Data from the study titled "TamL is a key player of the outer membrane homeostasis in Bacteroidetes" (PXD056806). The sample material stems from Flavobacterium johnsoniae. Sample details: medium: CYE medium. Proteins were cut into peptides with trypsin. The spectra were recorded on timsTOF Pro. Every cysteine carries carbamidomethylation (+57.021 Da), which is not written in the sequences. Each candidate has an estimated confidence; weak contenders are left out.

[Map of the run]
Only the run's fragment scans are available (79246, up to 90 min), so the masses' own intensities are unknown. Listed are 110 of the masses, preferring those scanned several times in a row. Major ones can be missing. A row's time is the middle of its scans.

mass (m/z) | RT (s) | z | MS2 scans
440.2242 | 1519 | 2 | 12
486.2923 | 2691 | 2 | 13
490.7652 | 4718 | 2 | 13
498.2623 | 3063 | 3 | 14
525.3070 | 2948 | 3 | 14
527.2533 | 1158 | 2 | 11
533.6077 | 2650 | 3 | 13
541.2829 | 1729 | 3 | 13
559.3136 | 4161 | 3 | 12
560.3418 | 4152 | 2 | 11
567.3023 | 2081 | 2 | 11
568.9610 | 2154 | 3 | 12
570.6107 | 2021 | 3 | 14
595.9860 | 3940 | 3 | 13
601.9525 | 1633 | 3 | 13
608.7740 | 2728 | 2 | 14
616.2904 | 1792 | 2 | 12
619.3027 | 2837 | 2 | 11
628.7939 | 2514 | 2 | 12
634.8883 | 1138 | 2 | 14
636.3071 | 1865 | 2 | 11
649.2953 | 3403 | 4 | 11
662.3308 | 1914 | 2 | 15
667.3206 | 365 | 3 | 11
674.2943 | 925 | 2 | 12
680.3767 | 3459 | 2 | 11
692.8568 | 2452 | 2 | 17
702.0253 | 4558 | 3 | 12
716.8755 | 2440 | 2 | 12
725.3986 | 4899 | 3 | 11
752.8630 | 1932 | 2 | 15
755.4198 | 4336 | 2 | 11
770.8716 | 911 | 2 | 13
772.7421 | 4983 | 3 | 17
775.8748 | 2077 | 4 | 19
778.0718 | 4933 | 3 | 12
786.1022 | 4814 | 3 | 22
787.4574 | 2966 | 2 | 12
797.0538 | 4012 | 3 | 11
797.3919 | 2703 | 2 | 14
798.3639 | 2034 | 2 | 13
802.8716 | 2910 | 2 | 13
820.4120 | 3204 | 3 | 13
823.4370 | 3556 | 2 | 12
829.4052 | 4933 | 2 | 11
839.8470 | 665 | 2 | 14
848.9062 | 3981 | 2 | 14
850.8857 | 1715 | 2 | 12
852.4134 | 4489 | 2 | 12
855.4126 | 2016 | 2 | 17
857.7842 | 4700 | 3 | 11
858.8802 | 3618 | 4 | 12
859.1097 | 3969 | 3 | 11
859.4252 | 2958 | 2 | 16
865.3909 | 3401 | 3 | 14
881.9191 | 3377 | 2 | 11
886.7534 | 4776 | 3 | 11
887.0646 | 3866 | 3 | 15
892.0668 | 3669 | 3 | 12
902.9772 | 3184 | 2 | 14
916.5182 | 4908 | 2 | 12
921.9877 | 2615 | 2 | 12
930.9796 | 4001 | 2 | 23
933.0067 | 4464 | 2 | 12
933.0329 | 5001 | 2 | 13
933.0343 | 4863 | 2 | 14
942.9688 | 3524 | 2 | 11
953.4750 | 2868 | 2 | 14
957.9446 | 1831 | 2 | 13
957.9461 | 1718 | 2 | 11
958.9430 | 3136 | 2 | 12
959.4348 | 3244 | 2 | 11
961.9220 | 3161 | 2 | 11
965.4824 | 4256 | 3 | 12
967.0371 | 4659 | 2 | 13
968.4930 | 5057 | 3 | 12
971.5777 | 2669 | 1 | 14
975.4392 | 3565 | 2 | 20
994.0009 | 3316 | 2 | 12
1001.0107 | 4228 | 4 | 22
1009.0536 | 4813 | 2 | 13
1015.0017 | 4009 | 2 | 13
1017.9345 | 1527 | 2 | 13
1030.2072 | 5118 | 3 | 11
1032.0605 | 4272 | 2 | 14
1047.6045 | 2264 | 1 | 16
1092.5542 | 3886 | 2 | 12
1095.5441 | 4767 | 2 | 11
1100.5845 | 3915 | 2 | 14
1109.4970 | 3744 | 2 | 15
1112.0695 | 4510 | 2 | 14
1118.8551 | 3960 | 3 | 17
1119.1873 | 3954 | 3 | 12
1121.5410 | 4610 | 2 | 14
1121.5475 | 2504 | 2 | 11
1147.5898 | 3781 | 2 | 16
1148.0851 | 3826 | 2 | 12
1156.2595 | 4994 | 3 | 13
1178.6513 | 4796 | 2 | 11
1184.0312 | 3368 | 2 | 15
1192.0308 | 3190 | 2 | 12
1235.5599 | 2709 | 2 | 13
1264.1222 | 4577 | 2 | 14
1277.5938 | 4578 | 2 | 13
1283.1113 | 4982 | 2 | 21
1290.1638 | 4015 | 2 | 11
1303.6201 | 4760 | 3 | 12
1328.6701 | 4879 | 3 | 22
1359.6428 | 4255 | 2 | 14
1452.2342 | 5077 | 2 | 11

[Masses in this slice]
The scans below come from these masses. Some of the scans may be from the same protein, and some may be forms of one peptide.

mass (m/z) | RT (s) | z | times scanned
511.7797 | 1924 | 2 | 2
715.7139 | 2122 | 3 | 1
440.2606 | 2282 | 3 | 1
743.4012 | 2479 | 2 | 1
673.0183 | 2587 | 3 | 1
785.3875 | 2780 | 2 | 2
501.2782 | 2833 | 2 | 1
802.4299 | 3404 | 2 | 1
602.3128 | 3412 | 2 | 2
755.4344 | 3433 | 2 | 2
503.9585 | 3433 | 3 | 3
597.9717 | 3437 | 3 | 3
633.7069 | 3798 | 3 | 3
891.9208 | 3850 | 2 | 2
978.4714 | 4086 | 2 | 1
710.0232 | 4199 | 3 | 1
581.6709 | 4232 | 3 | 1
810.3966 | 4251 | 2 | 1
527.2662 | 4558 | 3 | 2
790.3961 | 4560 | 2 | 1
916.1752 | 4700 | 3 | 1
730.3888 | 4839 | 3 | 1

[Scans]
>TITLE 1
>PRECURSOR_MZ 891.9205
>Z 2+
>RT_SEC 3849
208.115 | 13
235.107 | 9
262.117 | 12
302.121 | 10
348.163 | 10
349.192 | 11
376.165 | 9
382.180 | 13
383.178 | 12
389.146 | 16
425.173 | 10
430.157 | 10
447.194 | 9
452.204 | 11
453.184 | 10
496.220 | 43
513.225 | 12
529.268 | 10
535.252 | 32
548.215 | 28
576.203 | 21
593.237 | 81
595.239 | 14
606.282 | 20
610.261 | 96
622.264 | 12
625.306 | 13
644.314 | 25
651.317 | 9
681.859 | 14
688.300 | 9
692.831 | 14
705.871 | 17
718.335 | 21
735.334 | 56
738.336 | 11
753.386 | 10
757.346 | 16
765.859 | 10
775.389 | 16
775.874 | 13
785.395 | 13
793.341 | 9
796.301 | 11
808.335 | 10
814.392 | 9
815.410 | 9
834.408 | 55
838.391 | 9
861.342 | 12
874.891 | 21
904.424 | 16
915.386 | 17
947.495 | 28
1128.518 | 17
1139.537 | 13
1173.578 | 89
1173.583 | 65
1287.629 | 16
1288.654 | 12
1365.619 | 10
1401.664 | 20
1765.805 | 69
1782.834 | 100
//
Rank 1: AYFNNPELVEADAMAK
Conf.: 0.99
Source protein: DNA 3'-5' helicase (Fjoh_2924, A5FFS5)
Assignments: b2+ 235.11 | int. FN 262.12 | y3+ 349.19 | int. FNN 376.17 | b3+ 382.18 | int. ADAM 389.15 | b4+ 496.22 | y5+ 535.25 | b5-NH3+ 593.24 | y6+ 606.28 | b5+ 610.26 | y12++ 644.31 | y13-NH3++ 692.83 | y7+ 735.33 | y14-H2O++ 765.86 | y8+ 834.41 | y9+ 947.50 | y11+ 1173.58 | y12+ 1287.63 | y13+ 1401.66 | prec+ 1782.83

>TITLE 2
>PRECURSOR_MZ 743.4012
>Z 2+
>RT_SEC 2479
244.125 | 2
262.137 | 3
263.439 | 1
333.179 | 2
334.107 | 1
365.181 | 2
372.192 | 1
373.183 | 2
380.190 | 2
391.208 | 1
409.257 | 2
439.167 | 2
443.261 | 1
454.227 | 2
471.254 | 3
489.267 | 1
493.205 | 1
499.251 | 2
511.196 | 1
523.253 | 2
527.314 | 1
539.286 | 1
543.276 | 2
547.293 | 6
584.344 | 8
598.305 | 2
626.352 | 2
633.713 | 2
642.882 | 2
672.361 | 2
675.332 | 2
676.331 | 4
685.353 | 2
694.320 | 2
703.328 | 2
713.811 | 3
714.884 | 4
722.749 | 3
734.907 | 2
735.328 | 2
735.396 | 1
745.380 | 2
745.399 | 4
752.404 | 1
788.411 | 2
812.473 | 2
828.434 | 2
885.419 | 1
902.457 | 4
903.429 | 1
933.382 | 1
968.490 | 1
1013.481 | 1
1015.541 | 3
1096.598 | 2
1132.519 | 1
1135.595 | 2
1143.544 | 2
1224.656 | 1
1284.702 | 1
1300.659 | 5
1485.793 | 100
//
Rank 1: GKGEVINLEGVGADK
Conf.: 0.99
Source protein: DNA 3'-5' helicase (Fjoh_2924, A5FFS5)
Assignments: y2-H2O+ 244.13 | y2+ 262.14 | y3+ 333.18 | b4+ 372.19 | a5+ 443.26 | b5-NH3+ 454.23 | b5+ 471.25 | y5+ 489.27 | b6+ 584.34 | y7+ 675.33 | y14++ 714.88 | y8+ 788.41 | y9-NH3+ 885.42 | y9+ 902.46 | y10+ 1015.54 | b11+ 1096.60 | b12-H2O+ 1135.60 | b13+ 1224.66 | y13+ 1300.66 | prec+ 1485.79

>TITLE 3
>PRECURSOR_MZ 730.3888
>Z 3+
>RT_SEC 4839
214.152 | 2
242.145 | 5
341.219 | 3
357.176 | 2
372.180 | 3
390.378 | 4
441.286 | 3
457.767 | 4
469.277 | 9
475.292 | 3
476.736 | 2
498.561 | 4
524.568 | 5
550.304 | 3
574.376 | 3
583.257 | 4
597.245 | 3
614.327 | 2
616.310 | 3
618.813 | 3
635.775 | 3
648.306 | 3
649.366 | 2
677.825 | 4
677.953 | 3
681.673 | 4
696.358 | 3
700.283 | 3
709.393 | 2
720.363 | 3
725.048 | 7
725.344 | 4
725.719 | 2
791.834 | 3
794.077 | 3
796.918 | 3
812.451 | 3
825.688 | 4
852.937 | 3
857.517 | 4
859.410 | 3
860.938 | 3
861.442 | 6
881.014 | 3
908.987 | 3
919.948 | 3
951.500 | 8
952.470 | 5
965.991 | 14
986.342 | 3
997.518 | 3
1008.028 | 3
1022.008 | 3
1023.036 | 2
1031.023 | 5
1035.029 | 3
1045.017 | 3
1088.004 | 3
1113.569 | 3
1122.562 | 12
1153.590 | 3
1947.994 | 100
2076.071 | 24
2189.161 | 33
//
Rank 1: IQNIEELLNGIKDFTEGQK
Conf.: 0.90
Source protein: DNA 3'-5' helicase (Fjoh_2924, A5FFS5)
Assignments: a2+ 214.15 | int. LLN 341.22 | int. NIE 357.18 | b4+ 469.28 | y8++ 476.74 | y11++ 618.81 | y15++ 860.94 | y15++ isotope 861.44 | y8+ 952.47 | y17-NH3++ 965.99 | b18++ 1022.01 | y10+ 1122.56 | y17+ 1947.99 | y18+ 2076.07

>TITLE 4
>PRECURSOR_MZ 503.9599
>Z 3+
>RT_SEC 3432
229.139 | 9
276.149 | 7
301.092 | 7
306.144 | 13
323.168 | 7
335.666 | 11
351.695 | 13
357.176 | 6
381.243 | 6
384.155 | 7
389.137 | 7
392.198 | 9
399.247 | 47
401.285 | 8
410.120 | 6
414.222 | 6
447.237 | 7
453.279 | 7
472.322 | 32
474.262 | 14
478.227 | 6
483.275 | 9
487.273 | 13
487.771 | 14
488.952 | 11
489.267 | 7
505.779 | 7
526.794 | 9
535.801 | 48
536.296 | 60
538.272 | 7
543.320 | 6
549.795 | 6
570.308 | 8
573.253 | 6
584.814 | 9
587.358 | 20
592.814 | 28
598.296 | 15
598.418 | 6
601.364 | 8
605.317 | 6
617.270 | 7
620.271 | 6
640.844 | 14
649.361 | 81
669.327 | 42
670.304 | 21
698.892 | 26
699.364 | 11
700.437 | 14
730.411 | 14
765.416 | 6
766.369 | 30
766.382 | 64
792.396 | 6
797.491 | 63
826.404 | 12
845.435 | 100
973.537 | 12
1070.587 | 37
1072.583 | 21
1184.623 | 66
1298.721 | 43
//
Rank 1: LVINPKDEEALIR
Conf.: 0.99
Source protein: DNA 3'-5' helicase (Fjoh_2924, A5FFS5)
Assignments: y3+ 401.29 | y7-H2O++ 414.22 | int. INPK 453.28 | y4+ 472.32 | y8++ 487.27 | y8++ isotope 487.77 | y9-H2O++ 526.79 | y9++ 535.80 | y10++ 592.81 | y5+ 601.36 | y11-NH3++ 640.84 | y11++ 649.36 | int. PKDEEA 670.30 | y12++ 698.89 | y6+ 730.41 | y7+ 845.44 | y8+ 973.54 | y9+ 1070.59 | y10+ 1184.62

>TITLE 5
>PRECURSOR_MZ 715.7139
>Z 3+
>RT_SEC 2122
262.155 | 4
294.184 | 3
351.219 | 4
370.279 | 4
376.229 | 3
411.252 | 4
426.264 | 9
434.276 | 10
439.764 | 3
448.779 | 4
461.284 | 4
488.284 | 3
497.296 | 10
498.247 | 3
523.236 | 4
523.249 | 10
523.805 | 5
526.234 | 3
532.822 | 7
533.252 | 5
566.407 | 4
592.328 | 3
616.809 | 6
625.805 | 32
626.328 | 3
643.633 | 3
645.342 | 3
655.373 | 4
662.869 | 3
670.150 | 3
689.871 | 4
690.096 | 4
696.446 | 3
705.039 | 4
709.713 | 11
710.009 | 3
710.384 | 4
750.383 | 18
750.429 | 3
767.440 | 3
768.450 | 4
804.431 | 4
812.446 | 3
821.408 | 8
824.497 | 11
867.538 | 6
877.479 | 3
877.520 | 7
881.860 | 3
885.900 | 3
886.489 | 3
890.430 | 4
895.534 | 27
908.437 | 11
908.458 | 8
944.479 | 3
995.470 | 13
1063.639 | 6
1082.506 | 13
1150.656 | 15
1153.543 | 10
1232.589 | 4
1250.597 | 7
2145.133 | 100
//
Rank 1: KLKPVSGNAPASSSANLFDNK
Conf.: 0.99
Source protein: DNA 3'-5' helicase (Fjoh_2924, A5FFS5)
Assignments: b3+ 370.28 | b9-NH3++ 439.76 | b10-NH3++ 488.28 | y9++ 498.25 | y4+ 523.25 | b11-NH3++ 523.81 | y10-NH3++ 533.25 | b5+ 566.41 | y12-H2O++ 616.81 | y12++ 625.81 | b14++ 662.87 | b15-NH3++ 689.87 | prec-H2O+++ 709.71 | y6+ 750.38 | y7+ 821.41 | b8+ 824.50 | a9+ 867.54 | b9-H2O+ 877.52 | y8-H2O+ 890.43 | b9+ 895.53 | y8+ 908.44 | y9+ 995.47 | b11+ 1063.64 | y10+ 1082.51 | b12+ 1150.66 | y11+ 1153.54 | y12-H2O+ 1232.59 | y12+ 1250.60 | prec+ 2145.13

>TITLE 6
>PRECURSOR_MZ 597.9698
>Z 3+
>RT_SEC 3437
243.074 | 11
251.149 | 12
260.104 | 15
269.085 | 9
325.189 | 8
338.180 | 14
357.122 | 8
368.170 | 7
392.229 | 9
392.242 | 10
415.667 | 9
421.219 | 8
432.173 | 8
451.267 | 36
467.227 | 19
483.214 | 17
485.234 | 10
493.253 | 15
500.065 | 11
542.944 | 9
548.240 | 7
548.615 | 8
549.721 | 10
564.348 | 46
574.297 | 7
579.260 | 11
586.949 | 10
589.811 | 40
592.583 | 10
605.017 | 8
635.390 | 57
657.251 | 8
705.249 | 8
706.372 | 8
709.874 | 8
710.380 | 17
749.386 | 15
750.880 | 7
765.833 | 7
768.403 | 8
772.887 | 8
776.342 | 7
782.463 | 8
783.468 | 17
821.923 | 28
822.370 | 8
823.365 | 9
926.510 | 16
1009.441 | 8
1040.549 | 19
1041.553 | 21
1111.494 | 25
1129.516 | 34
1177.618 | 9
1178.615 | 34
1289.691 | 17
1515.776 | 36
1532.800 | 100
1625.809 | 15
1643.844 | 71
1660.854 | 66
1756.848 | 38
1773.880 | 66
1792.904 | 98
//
Rank 1: MQNQLHNGSFAILYR
Conf.: 0.99
Source protein: DNA 3'-5' helicase (Fjoh_2924, A5FFS5)
Assignments: int. LH 251.15 | b2+ 260.10 | y2+ 338.18 | b3-NH3+ 357.12 | b6-NH3++ 368.17 | y3+ 451.27 | int. NQLH 493.25 | y4+ 564.35 | b10++ 579.26 | y5+ 635.39 | y12++ 709.87 | y6+ 782.46 | y14-H2O++ 821.92 | y8+ 926.51 | y9+ 1040.55 | y9+ isotope 1041.55 | y10+ 1177.62 | y13-NH3+ 1515.78 | y13+ 1532.80 | y14-NH3+ 1643.84 | y14+ 1660.85

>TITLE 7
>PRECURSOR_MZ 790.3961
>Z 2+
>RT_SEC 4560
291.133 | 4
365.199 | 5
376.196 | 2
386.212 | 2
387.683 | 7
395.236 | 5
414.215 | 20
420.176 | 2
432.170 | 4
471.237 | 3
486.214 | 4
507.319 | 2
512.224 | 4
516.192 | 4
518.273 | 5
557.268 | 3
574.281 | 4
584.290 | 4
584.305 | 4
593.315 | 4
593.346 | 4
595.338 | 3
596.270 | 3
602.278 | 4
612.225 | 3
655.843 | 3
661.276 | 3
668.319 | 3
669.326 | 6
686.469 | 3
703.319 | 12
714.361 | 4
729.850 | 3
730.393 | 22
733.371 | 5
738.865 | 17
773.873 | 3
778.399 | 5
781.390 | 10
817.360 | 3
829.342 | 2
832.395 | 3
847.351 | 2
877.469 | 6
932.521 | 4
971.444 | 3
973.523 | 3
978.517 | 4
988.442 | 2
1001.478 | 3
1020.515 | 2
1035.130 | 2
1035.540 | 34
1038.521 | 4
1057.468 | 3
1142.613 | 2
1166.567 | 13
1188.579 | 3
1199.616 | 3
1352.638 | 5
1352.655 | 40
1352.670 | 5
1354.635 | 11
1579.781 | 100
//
Rank 1: NLWMGTFHSIFAR
Conf.: 0.99
Source protein: DNA 3'-5' helicase (Fjoh_2924, A5FFS5)
Assignments: y3-NH3+ 376.20 | a3+ 386.21 | b3+ 414.22 | y9++ 518.27 | a5+ 574.28 | y5+ 593.35 | b5+ 602.28 | y11-NH3++ 668.32 | b6+ 703.32 | y6+ 730.39 | y12++ 733.37 | prec-H2O++ 781.39 | b7-H2O+ 832.40 | y7+ 877.47 | y8+ 978.52 | y9+ 1035.54 | b9-NH3+ 1057.47 | y10+ 1166.57 | y11+ 1352.66 | prec+ 1579.78

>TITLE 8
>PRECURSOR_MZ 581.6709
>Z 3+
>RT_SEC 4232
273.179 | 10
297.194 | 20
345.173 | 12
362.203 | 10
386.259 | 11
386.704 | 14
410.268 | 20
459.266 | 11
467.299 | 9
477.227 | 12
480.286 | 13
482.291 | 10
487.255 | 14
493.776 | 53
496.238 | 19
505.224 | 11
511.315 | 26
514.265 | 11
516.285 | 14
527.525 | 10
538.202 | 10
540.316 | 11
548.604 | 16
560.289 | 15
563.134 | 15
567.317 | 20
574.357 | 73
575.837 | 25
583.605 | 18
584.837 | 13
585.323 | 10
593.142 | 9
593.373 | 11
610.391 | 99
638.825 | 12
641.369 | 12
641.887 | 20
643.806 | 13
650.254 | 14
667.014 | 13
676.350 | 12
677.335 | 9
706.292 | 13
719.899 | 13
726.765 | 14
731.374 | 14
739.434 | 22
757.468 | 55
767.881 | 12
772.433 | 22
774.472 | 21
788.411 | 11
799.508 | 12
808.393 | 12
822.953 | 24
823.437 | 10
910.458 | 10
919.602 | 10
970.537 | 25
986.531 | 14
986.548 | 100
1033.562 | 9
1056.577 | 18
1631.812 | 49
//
Rank 1: KPAITVFPDSIVLTNK
Conf.: 0.99
Source protein: YokE-like PH domain-containing protein (BKM63_07825, A0A1J7CMK0)
Assignments: b3+ 297.19 | y3-NH3+ 345.17 | y3+ 362.20 | b4+ 410.27 | y9++ 493.78 | b5+ 511.32 | y10++ 567.32 | y5+ 574.36 | b11++ 585.32 | b6-NH3+ 593.37 | b6+ 610.39 | b7+ 757.47 | y7+ 774.47 | y9+ 986.55 | b10+ 1056.58

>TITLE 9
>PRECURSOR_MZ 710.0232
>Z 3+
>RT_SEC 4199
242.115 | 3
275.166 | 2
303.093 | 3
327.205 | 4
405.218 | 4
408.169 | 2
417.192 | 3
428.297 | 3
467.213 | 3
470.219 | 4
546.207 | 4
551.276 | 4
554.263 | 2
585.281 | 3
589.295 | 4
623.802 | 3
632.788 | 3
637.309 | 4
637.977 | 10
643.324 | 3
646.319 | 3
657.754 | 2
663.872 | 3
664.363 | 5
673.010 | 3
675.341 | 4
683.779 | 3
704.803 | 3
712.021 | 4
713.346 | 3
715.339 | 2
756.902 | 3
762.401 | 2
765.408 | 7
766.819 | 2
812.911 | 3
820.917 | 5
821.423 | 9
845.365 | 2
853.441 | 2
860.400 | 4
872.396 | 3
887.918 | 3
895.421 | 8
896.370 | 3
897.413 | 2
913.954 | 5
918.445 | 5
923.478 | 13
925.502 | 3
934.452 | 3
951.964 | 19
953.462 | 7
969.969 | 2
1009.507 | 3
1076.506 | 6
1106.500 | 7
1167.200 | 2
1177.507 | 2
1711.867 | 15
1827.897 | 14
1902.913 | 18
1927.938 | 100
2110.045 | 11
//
Rank 1: SLTDAEEGRFVASTIFEQK
Conf.: 0.99
Source protein: DNA 3'-5' helicase (Fjoh_2924, A5FFS5)
Assignments: y2+ 275.17 | b4+ 417.19 | b5-H2O+ 470.22 | y4+ 551.28 | y5+ 664.36 | y6+ 765.41 | y14++ 820.92 | y14++ isotope 821.42 | y16++ 913.95 | b17-H2O++ 918.45 | y8+ 923.48 | b10+ 1106.50 | y15+ 1711.87 | y17+ 1927.94

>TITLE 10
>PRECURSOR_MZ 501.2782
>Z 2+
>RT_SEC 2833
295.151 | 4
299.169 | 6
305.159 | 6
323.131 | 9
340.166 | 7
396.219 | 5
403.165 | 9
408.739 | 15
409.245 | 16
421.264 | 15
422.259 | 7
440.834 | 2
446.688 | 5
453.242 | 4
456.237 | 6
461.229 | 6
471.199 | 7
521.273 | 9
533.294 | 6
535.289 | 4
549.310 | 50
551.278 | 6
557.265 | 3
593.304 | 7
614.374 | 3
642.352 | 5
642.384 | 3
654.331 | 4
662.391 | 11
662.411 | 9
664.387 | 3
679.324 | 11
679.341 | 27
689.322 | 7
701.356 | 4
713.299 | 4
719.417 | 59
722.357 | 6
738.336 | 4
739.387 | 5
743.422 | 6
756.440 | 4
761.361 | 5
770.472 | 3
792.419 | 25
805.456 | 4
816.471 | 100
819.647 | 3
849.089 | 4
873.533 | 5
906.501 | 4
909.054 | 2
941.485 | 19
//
Rank 1: ANPGLQVFR
Conf.: 0.99
Source protein: Uncharacterized protein (SAMN05444388_111106, A0A1M5TG64)
Assignments: int. GLQ 299.17 | y2-NH3+ 305.16 | b4-NH3+ 323.13 | b4+ 340.17 | y7++ 408.74 | y3+ 421.26 | b5+ 453.24 | y4+ 549.31 | y5+ 662.39 | y6+ 719.42 | y7+ 816.47

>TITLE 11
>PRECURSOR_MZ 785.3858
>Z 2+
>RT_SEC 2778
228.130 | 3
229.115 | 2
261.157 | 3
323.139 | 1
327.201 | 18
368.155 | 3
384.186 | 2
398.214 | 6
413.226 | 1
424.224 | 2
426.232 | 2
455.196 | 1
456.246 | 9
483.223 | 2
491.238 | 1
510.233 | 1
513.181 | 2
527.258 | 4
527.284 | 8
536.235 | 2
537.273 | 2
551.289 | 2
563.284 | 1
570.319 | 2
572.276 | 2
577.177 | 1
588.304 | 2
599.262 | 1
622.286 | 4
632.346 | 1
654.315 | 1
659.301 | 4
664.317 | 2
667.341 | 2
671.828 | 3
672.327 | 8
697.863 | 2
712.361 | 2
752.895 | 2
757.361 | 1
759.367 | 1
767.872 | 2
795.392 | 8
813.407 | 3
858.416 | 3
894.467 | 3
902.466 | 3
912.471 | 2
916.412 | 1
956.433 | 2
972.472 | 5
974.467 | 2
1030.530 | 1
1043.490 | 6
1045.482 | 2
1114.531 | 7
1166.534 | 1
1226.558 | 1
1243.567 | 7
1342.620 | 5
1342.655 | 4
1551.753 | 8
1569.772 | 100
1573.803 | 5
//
Rank 1: NIVEAANTVMEHNK
Conf.: 0.99
Source protein: DNA 3'-5' helicase (Fjoh_2924, A5FFS5)
Assignments: b2+ 228.13 | y2+ 261.16 | b3+ 327.20 | y3+ 398.21 | b4+ 456.25 | y4-NH3+ 510.23 | y4+ 527.26 | b5+ 527.28 | y11++ 622.29 | y12++ 671.83 | b7+ 712.36 | y6+ 757.36 | b8-H2O+ 795.39 | b8+ 813.41 | y7+ 858.42 | b9-H2O+ 894.47 | b9+ 912.47 | y8+ 972.47 | y9+ 1043.49 | y10+ 1114.53 | y11-NH3+ 1226.56 | y11+ 1243.57 | y12+ 1342.66 | prec+ 1569.77

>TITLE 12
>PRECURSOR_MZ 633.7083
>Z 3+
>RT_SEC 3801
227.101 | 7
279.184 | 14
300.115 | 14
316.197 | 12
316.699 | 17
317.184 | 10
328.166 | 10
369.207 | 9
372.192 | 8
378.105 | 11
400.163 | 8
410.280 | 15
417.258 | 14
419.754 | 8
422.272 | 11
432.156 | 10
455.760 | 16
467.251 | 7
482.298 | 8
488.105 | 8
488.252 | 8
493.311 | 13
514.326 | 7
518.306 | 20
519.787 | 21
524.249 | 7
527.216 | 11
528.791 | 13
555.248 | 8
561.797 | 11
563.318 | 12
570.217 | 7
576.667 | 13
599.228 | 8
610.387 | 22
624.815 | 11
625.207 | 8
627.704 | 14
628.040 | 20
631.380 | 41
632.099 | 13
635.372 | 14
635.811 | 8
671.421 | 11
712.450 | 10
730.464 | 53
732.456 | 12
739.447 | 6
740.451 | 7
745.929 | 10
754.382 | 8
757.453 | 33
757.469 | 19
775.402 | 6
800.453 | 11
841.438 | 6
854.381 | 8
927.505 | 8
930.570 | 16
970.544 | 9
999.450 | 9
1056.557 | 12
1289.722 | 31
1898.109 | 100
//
Relative to scan 8, this peptide measures about 156.11 Da heavier. Shared peaks include scan 8's b6+, b7+ and b10+. Shifted by that mass: scan 8's y3+ to 518.31 (y4+ here), y5+ to 730.46 (y6+ here), y7+ to 930.57 (y8+ here).
Rank 1: KPAITVFPDSIVLTNKR
Conf.: 0.99
Source protein: YokE-like PH domain-containing protein (BKM63_07825, A0A1J7CMK0)
Assignments: b3-H2O+ 279.18 | y5++ 316.20 | b4+ 410.28 | y3+ 417.26 | y7++ 422.27 | int. PAITV 482.30 | b5-H2O+ 493.31 | y4+ 518.31 | b10-H2O++ 519.79 | b10++ 528.79 | y10-NH3++ 563.32 | b6+ 610.39 | prec-H2O+++ 627.70 | prec-NH3+++ 628.04 | y5+ 631.38 | y6-H2O+ 712.45 | y6+ 730.46 | b7-H2O+ 739.45 | b7+ 757.45 | y8+ 930.57 | b10+ 1056.56 | y11+ 1289.72

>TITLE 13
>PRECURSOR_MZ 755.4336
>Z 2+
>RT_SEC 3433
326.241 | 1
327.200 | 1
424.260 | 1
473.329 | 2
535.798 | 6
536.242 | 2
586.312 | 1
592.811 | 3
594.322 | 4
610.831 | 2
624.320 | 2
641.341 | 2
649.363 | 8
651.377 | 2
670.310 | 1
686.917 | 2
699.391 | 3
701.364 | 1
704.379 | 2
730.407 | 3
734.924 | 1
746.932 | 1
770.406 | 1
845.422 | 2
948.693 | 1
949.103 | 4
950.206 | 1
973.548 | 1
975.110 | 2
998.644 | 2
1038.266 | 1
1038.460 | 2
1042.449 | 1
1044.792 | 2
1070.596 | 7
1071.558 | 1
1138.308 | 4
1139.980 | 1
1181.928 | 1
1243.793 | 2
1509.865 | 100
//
Same neutral mass as scan 4, at another charge and at about the same time. Recurring here: scan 4's y6+, y7+, y8+, y9+, y9++, y10++ and y11++.
Rank 1: LVINPKDEEALIR
Conf.: 0.99
Source protein: DNA 3'-5' helicase (Fjoh_2924, A5FFS5)
Assignments: b3+ 326.24 | y9++ 535.80 | y10++ 592.81 | y11++ 649.36 | y6+ 730.41 | prec-NH3++ 746.93 | y7+ 845.42 | y8+ 973.55 | y9+ 1070.60 | prec+ 1509.87

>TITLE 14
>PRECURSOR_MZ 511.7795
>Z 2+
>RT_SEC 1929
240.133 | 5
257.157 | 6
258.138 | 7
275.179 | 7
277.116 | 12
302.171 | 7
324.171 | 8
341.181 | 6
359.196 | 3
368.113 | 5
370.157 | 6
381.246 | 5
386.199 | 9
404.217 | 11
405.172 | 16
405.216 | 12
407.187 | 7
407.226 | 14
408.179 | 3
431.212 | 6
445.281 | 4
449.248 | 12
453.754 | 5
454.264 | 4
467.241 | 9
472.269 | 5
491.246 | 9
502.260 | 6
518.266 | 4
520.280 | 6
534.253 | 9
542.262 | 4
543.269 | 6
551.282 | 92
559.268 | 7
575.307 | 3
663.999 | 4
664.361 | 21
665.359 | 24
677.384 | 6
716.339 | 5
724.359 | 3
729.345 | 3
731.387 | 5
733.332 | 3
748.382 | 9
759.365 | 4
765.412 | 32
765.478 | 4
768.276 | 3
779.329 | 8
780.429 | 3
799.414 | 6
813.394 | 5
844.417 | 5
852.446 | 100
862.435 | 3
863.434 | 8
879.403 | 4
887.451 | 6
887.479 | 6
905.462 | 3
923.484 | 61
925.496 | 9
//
Against scan 9, this peptide measures about 1105.50 Da lighter. The peaks in common include that scan's y4+, y5+, y6+ and y8+.
Rank 1: VASTIFEQK
Conf.: 0.99
Source protein: DNA 3'-5' helicase (Fjoh_2924, A5FFS5)
Assignments: b3-H2O+ 240.13 | int. FE 277.12 | int. STI 302.17 | y5-NH3++ 324.17 | b4-H2O+ 341.18 | b4+ 359.20 | y3-H2O+ 386.20 | y3+ 404.22 | b5-H2O+ 454.26 | b5+ 472.27 | int. TIFE 491.25 | y4-NH3+ 534.25 | y4+ 551.28 | y5+ 664.36 | b7+ 748.38 | y6+ 765.41 | y7+ 852.45 | y8-H2O+ 905.46 | y8+ 923.48

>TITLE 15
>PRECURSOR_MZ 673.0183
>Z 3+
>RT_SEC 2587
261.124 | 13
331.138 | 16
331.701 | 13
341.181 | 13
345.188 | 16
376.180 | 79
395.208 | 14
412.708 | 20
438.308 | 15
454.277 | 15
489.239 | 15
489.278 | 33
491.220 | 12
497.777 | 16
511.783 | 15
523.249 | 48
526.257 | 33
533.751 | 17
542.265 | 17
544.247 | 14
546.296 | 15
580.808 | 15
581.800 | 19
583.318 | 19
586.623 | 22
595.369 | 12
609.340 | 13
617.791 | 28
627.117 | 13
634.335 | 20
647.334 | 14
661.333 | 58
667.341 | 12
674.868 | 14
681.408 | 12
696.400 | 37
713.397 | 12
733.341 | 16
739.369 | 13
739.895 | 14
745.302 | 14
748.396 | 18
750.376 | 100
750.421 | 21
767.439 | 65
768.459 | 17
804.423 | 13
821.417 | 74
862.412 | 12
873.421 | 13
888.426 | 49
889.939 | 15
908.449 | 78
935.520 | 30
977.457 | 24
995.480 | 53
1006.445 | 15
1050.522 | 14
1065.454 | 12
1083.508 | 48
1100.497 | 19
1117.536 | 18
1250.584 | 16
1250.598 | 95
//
Relative to scan 5, this peptide measures about 128.09 Da lighter. The peaks in common include scan 5's y4+, y6+, y7+, y8+, y9+ and y12+. Moved by the same mass: scan 5's b8+ to 696.40 (b7+ here), b9+ to 767.44 (b8+ here).
Rank 1: LKPVSGNAPASSSANLFDNK
Conf.: 0.99
Source protein: DNA 3'-5' helicase (Fjoh_2924, A5FFS5)
Assignments: int. PVSG 341.18 | y3+ 376.18 | b4+ 438.31 | y9-H2O++ 489.24 | b11++ 511.78 | y4+ 523.25 | int. PVSGNA 526.26 | b12-H2O++ 546.30 | b14++ 634.34 | y13++ 661.33 | prec-NH3+++ 667.34 | b7+ 696.40 | y6-NH3+ 733.34 | y6+ 750.38 | b8-NH3+ 750.42 | b8+ 767.44 | y7+ 821.42 | y18++ 888.43 | y8+ 908.45 | b10+ 935.52 | y9-H2O+ 977.46 | y9+ 995.48 | y12+ 1250.60

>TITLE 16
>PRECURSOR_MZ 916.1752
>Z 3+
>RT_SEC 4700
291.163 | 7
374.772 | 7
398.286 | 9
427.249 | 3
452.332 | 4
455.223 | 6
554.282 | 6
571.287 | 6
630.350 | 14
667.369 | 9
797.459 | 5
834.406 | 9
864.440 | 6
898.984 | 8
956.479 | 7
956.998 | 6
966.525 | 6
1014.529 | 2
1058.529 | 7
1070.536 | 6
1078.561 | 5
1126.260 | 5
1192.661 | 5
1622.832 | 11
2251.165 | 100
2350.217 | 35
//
Rank 1: GILIVPEIDVPGHGSAILTAYPEIGSK
Conf.: 0.90
Source protein: Beta-N-acetylglucosaminidase-like protein Glycoside hydrolase family 20 (Fjoh_4556, A5FB64)
Assignments: y3+ 291.16 | int. PEIDV 554.28 | y6+ 630.35 | y8+ 864.44 | y18++ 898.98 | y19++ 956.48 | y10+ 1078.56 | y22+ 2251.17 | y23+ 2350.22

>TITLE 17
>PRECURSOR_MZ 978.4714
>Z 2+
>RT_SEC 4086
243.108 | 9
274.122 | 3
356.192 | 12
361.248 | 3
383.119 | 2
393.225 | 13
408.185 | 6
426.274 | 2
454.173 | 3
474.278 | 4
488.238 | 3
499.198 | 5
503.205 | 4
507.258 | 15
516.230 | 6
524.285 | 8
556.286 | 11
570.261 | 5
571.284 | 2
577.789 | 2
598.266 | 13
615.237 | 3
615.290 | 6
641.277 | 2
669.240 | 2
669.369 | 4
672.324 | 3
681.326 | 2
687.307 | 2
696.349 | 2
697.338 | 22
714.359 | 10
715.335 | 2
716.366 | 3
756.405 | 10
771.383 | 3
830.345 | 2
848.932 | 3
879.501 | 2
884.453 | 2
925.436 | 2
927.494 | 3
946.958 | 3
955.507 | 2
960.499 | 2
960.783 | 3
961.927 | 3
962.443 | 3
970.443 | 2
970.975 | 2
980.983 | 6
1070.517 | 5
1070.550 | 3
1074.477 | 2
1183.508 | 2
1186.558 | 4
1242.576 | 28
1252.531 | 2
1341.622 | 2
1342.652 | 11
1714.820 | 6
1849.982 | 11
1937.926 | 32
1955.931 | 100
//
Rank 1: QNICVVGDDAQSIYAFR
Conf.: 0.99
Source protein: DNA 3'-5' helicase (Fjoh_2924, A5FFS5)
Assignments: b2+ 243.11 | b3+ 356.19 | y3+ 393.23 | b4-NH3+ 499.20 | b4+ 516.23 | y4+ 556.29 | b5-NH3+ 598.27 | b5+ 615.29 | y5+ 669.37 | b6-H2O+ 696.35 | b6-NH3+ 697.34 | b6+ 714.36 | y6+ 756.41 | b7+ 771.38 | y7+ 884.45 | y8+ 955.51 | y9+ 1070.52 | b11-NH3+ 1183.51 | y11+ 1242.58 | y12+ 1341.62 | prec+ 1955.93

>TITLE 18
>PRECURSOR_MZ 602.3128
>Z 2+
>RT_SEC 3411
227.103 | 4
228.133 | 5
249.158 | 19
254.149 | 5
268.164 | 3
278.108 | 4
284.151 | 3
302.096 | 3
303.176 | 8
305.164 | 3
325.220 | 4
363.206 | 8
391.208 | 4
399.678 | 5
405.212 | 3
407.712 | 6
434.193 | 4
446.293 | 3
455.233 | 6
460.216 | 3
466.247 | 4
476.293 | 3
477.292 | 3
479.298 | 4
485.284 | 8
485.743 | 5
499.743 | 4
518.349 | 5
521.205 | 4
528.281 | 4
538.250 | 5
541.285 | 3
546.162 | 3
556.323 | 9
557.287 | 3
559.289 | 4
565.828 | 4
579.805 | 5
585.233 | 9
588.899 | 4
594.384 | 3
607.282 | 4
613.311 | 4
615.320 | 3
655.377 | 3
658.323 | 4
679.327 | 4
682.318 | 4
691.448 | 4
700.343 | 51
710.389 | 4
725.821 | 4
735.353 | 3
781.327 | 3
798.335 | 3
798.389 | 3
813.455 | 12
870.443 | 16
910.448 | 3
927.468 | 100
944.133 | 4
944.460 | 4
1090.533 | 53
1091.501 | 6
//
Rank 1: IYGGLSFYQR
Conf.: 0.99
Source protein: DNA 3'-5' helicase (Fjoh_2924, A5FFS5)
Assignments: int. GGL 228.13 | a2+ 249.16 | y2+ 303.18 | int. GLSF 405.21 | y8-H2O++ 455.23 | y3+ 466.25 | y4+ 613.31 | y5+ 700.34 | y7+ 870.44 | y8-NH3+ 910.45 | y8+ 927.47 | y9+ 1090.53

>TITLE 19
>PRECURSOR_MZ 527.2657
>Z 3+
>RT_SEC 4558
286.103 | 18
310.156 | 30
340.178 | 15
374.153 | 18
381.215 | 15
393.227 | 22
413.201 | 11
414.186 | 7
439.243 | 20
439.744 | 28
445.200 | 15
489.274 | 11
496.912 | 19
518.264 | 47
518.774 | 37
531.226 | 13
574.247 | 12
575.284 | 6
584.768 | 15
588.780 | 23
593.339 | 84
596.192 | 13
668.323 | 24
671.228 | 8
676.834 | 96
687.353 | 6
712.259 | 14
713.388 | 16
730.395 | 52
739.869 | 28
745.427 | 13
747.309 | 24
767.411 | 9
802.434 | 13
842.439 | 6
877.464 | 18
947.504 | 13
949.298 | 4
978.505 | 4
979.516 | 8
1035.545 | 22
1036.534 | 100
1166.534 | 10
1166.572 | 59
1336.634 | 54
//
The same neutral mass as scan 7, at another charge and at about the same time. Shared peaks include scan 7's y5+, y6+, y7+, y8+, y9+, y9++ and y10+.
Rank 1: NLWMGTFHSIFAR
Conf.: 0.99
Source protein: DNA 3'-5' helicase (Fjoh_2924, A5FFS5)
Assignments: y3+ 393.23 | y7++ 439.24 | y4-NH3+ 489.27 | y9++ 518.26 | y10-NH3++ 575.28 | y5+ 593.34 | y11-NH3++ 668.32 | y11++ 676.83 | y6+ 730.40 | y7+ 877.46 | y8+ 978.51 | y9+ 1035.55 | y10+ 1166.57

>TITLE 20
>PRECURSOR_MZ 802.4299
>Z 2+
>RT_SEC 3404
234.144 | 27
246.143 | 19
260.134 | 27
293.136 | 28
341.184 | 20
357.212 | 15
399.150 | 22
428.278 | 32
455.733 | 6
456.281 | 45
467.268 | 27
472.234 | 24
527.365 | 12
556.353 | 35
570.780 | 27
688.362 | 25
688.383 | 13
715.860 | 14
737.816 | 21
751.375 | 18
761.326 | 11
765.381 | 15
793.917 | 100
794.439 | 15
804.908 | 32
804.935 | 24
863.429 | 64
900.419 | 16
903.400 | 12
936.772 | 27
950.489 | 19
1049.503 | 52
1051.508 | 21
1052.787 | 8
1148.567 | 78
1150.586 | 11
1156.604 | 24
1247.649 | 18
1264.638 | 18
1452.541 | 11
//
Rank 1: LDKVVWTANEFGPK
Conf.: 0.90
Source protein: DNA 3'-5' helicase (Fjoh_2924, A5FFS5)
Assignments: b3+ 357.21 | b4+ 456.28 | y12++ 688.36 | prec-NH3++ 793.92 | y8+ 863.43 | y9+ 1049.50 | y10+ 1148.57 | b10+ 1156.60 | y11+ 1247.65

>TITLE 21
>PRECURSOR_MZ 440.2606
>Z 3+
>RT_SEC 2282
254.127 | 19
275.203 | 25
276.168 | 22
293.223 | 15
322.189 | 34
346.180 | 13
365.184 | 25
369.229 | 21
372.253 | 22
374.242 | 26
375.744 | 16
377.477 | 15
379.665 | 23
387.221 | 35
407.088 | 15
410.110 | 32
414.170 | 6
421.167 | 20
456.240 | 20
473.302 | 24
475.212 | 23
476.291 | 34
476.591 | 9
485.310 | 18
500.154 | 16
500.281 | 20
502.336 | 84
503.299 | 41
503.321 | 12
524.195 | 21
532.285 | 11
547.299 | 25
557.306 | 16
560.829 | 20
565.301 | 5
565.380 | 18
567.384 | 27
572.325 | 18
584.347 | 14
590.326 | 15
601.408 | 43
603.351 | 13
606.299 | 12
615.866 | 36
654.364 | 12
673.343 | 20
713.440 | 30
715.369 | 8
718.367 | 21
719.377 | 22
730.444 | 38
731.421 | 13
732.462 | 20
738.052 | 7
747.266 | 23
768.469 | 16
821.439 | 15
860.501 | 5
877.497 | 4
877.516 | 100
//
Rank 1: AEIKFEVGGIKK
Conf.: 0.99
Source protein: DNA 3'-5' helicase (Fjoh_2924, A5FFS5)
Assignments: y2+ 275.20 | y5-NH3+ 485.31 | y5+ 502.34 | y9++ 503.30 | y6+ 601.41 | y11-NH3++ 615.87 | b6+ 718.37 | y7+ 730.44 | y8-NH3+ 860.50 | y8+ 877.52

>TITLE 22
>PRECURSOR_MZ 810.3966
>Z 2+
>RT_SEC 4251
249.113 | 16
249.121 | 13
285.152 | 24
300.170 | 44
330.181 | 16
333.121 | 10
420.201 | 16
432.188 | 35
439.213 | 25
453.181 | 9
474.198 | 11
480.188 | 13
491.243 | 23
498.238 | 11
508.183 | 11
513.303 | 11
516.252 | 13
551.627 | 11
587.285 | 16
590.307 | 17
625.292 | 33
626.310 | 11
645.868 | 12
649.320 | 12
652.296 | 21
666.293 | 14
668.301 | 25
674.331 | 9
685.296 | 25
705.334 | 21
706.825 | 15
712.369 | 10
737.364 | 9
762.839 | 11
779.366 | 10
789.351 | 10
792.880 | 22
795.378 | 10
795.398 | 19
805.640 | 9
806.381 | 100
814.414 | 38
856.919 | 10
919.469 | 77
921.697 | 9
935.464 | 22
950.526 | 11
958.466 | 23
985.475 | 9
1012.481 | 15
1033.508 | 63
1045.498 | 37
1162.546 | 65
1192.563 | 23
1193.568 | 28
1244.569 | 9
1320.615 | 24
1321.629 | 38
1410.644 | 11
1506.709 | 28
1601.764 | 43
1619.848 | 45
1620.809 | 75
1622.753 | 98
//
Rank 1: LWSAENITDVANMR
Conf.: 0.99
Source protein: Beta-N-acetylglucosaminidase-like protein Glycoside hydrolase family 20 (Fjoh_4556, A5FB64)
Assignments: b2+ 300.17 | y3+ 420.20 | int. WSAE 474.20 | y4+ 491.24 | b5+ 587.29 | y5+ 590.31 | y12-NH3++ 652.30 | y6+ 705.33 | y7-NH3+ 789.35 | y7+ 806.38 | b7+ 814.41 | y8+ 919.47 | b9-H2O+ 1012.48 | y9+ 1033.51 | y10+ 1162.55 | y12+ 1320.62 | y12+ isotope 1321.63 | y13+ 1506.71

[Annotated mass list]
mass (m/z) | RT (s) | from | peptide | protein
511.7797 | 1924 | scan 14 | VASTIFEQK | DNA 3'-5' helicase (A5FFS5)
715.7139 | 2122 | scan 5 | KLKPVSGNAPASSSANLFDNK | DNA 3'-5' helicase (A5FFS5)
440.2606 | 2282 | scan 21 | AEIKFEVGGIKK | DNA 3'-5' helicase (A5FFS5)
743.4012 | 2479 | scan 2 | GKGEVINLEGVGADK | DNA 3'-5' helicase (A5FFS5)
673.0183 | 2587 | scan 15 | LKPVSGNAPASSSANLFDNK | DNA 3'-5' helicase (A5FFS5)
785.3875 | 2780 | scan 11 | NIVEAANTVMEHNK | DNA 3'-5' helicase (A5FFS5)
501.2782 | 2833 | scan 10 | ANPGLQVFR | Uncharacterized protein (A0A1M5TG64)
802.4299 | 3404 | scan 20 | LDKVVWTANEFGPK | DNA 3'-5' helicase (A5FFS5)
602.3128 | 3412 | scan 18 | IYGGLSFYQR | DNA 3'-5' helicase (A5FFS5)
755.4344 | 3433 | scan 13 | LVINPKDEEALIR | DNA 3'-5' helicase (A5FFS5)
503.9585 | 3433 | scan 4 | LVINPKDEEALIR | DNA 3'-5' helicase (A5FFS5)
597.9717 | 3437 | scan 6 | MQNQLHNGSFAILYR | DNA 3'-5' helicase (A5FFS5)
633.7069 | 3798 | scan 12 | KPAITVFPDSIVLTNKR | YokE-like PH domain-containing protein (A0A1J7CMK0)
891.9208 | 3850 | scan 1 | AYFNNPELVEADAMAK | DNA 3'-5' helicase (A5FFS5)
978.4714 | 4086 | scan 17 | QNICVVGDDAQSIYAFR | DNA 3'-5' helicase (A5FFS5)
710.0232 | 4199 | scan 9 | SLTDAEEGRFVASTIFEQK | DNA 3'-5' helicase (A5FFS5)
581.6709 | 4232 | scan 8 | KPAITVFPDSIVLTNK | YokE-like PH domain-containing protein (A0A1J7CMK0)
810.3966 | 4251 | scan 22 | LWSAENITDVANMR | Beta-N-acetylglucosaminidase-like protein Glycoside hydrolase family 20 (A5FB64)
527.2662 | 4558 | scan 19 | NLWMGTFHSIFAR | DNA 3'-5' helicase (A5FFS5)
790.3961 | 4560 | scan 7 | NLWMGTFHSIFAR | DNA 3'-5' helicase (A5FFS5)
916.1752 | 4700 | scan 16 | GILIVPEIDVPGHGSAILTAYPEIGSK | Beta-N-acetylglucosaminidase-like protein Glycoside hydrolase family 20 (A5FB64)
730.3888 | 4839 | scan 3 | IQNIEELLNGIKDFTEGQK | DNA 3'-5' helicase (A5FFS5)

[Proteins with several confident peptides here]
- Scans 1, 2, 3, 4, 5, 6, 7, 9, 11, 13, 14, 15, 17, 18, 19, 20 and 21: 15 peptides of DNA 3'-5' helicase (Fjoh_2924, A5FFS5). These scans cover residues 82-94, 156-171, 246-262, 293-306, 309-322, 328-361, 382-391, 403-415, 513-531, 706-726, 739-753 and 755-766 of its 778 residues.
- Scans 8 and 12: 2 peptides of YokE-like PH domain-containing protein (BKM63_07825, A0A1J7CMK0). These scans cover residues 43-59 of its 238 residues.
- Scans 16 and 22: 2 peptides of Beta-N-acetylglucosaminidase-like protein Glycoside hydrolase family 20 (Fjoh_4556, A5FB64). These scans cover residues 240-266 and 491-504 of its 688 residues.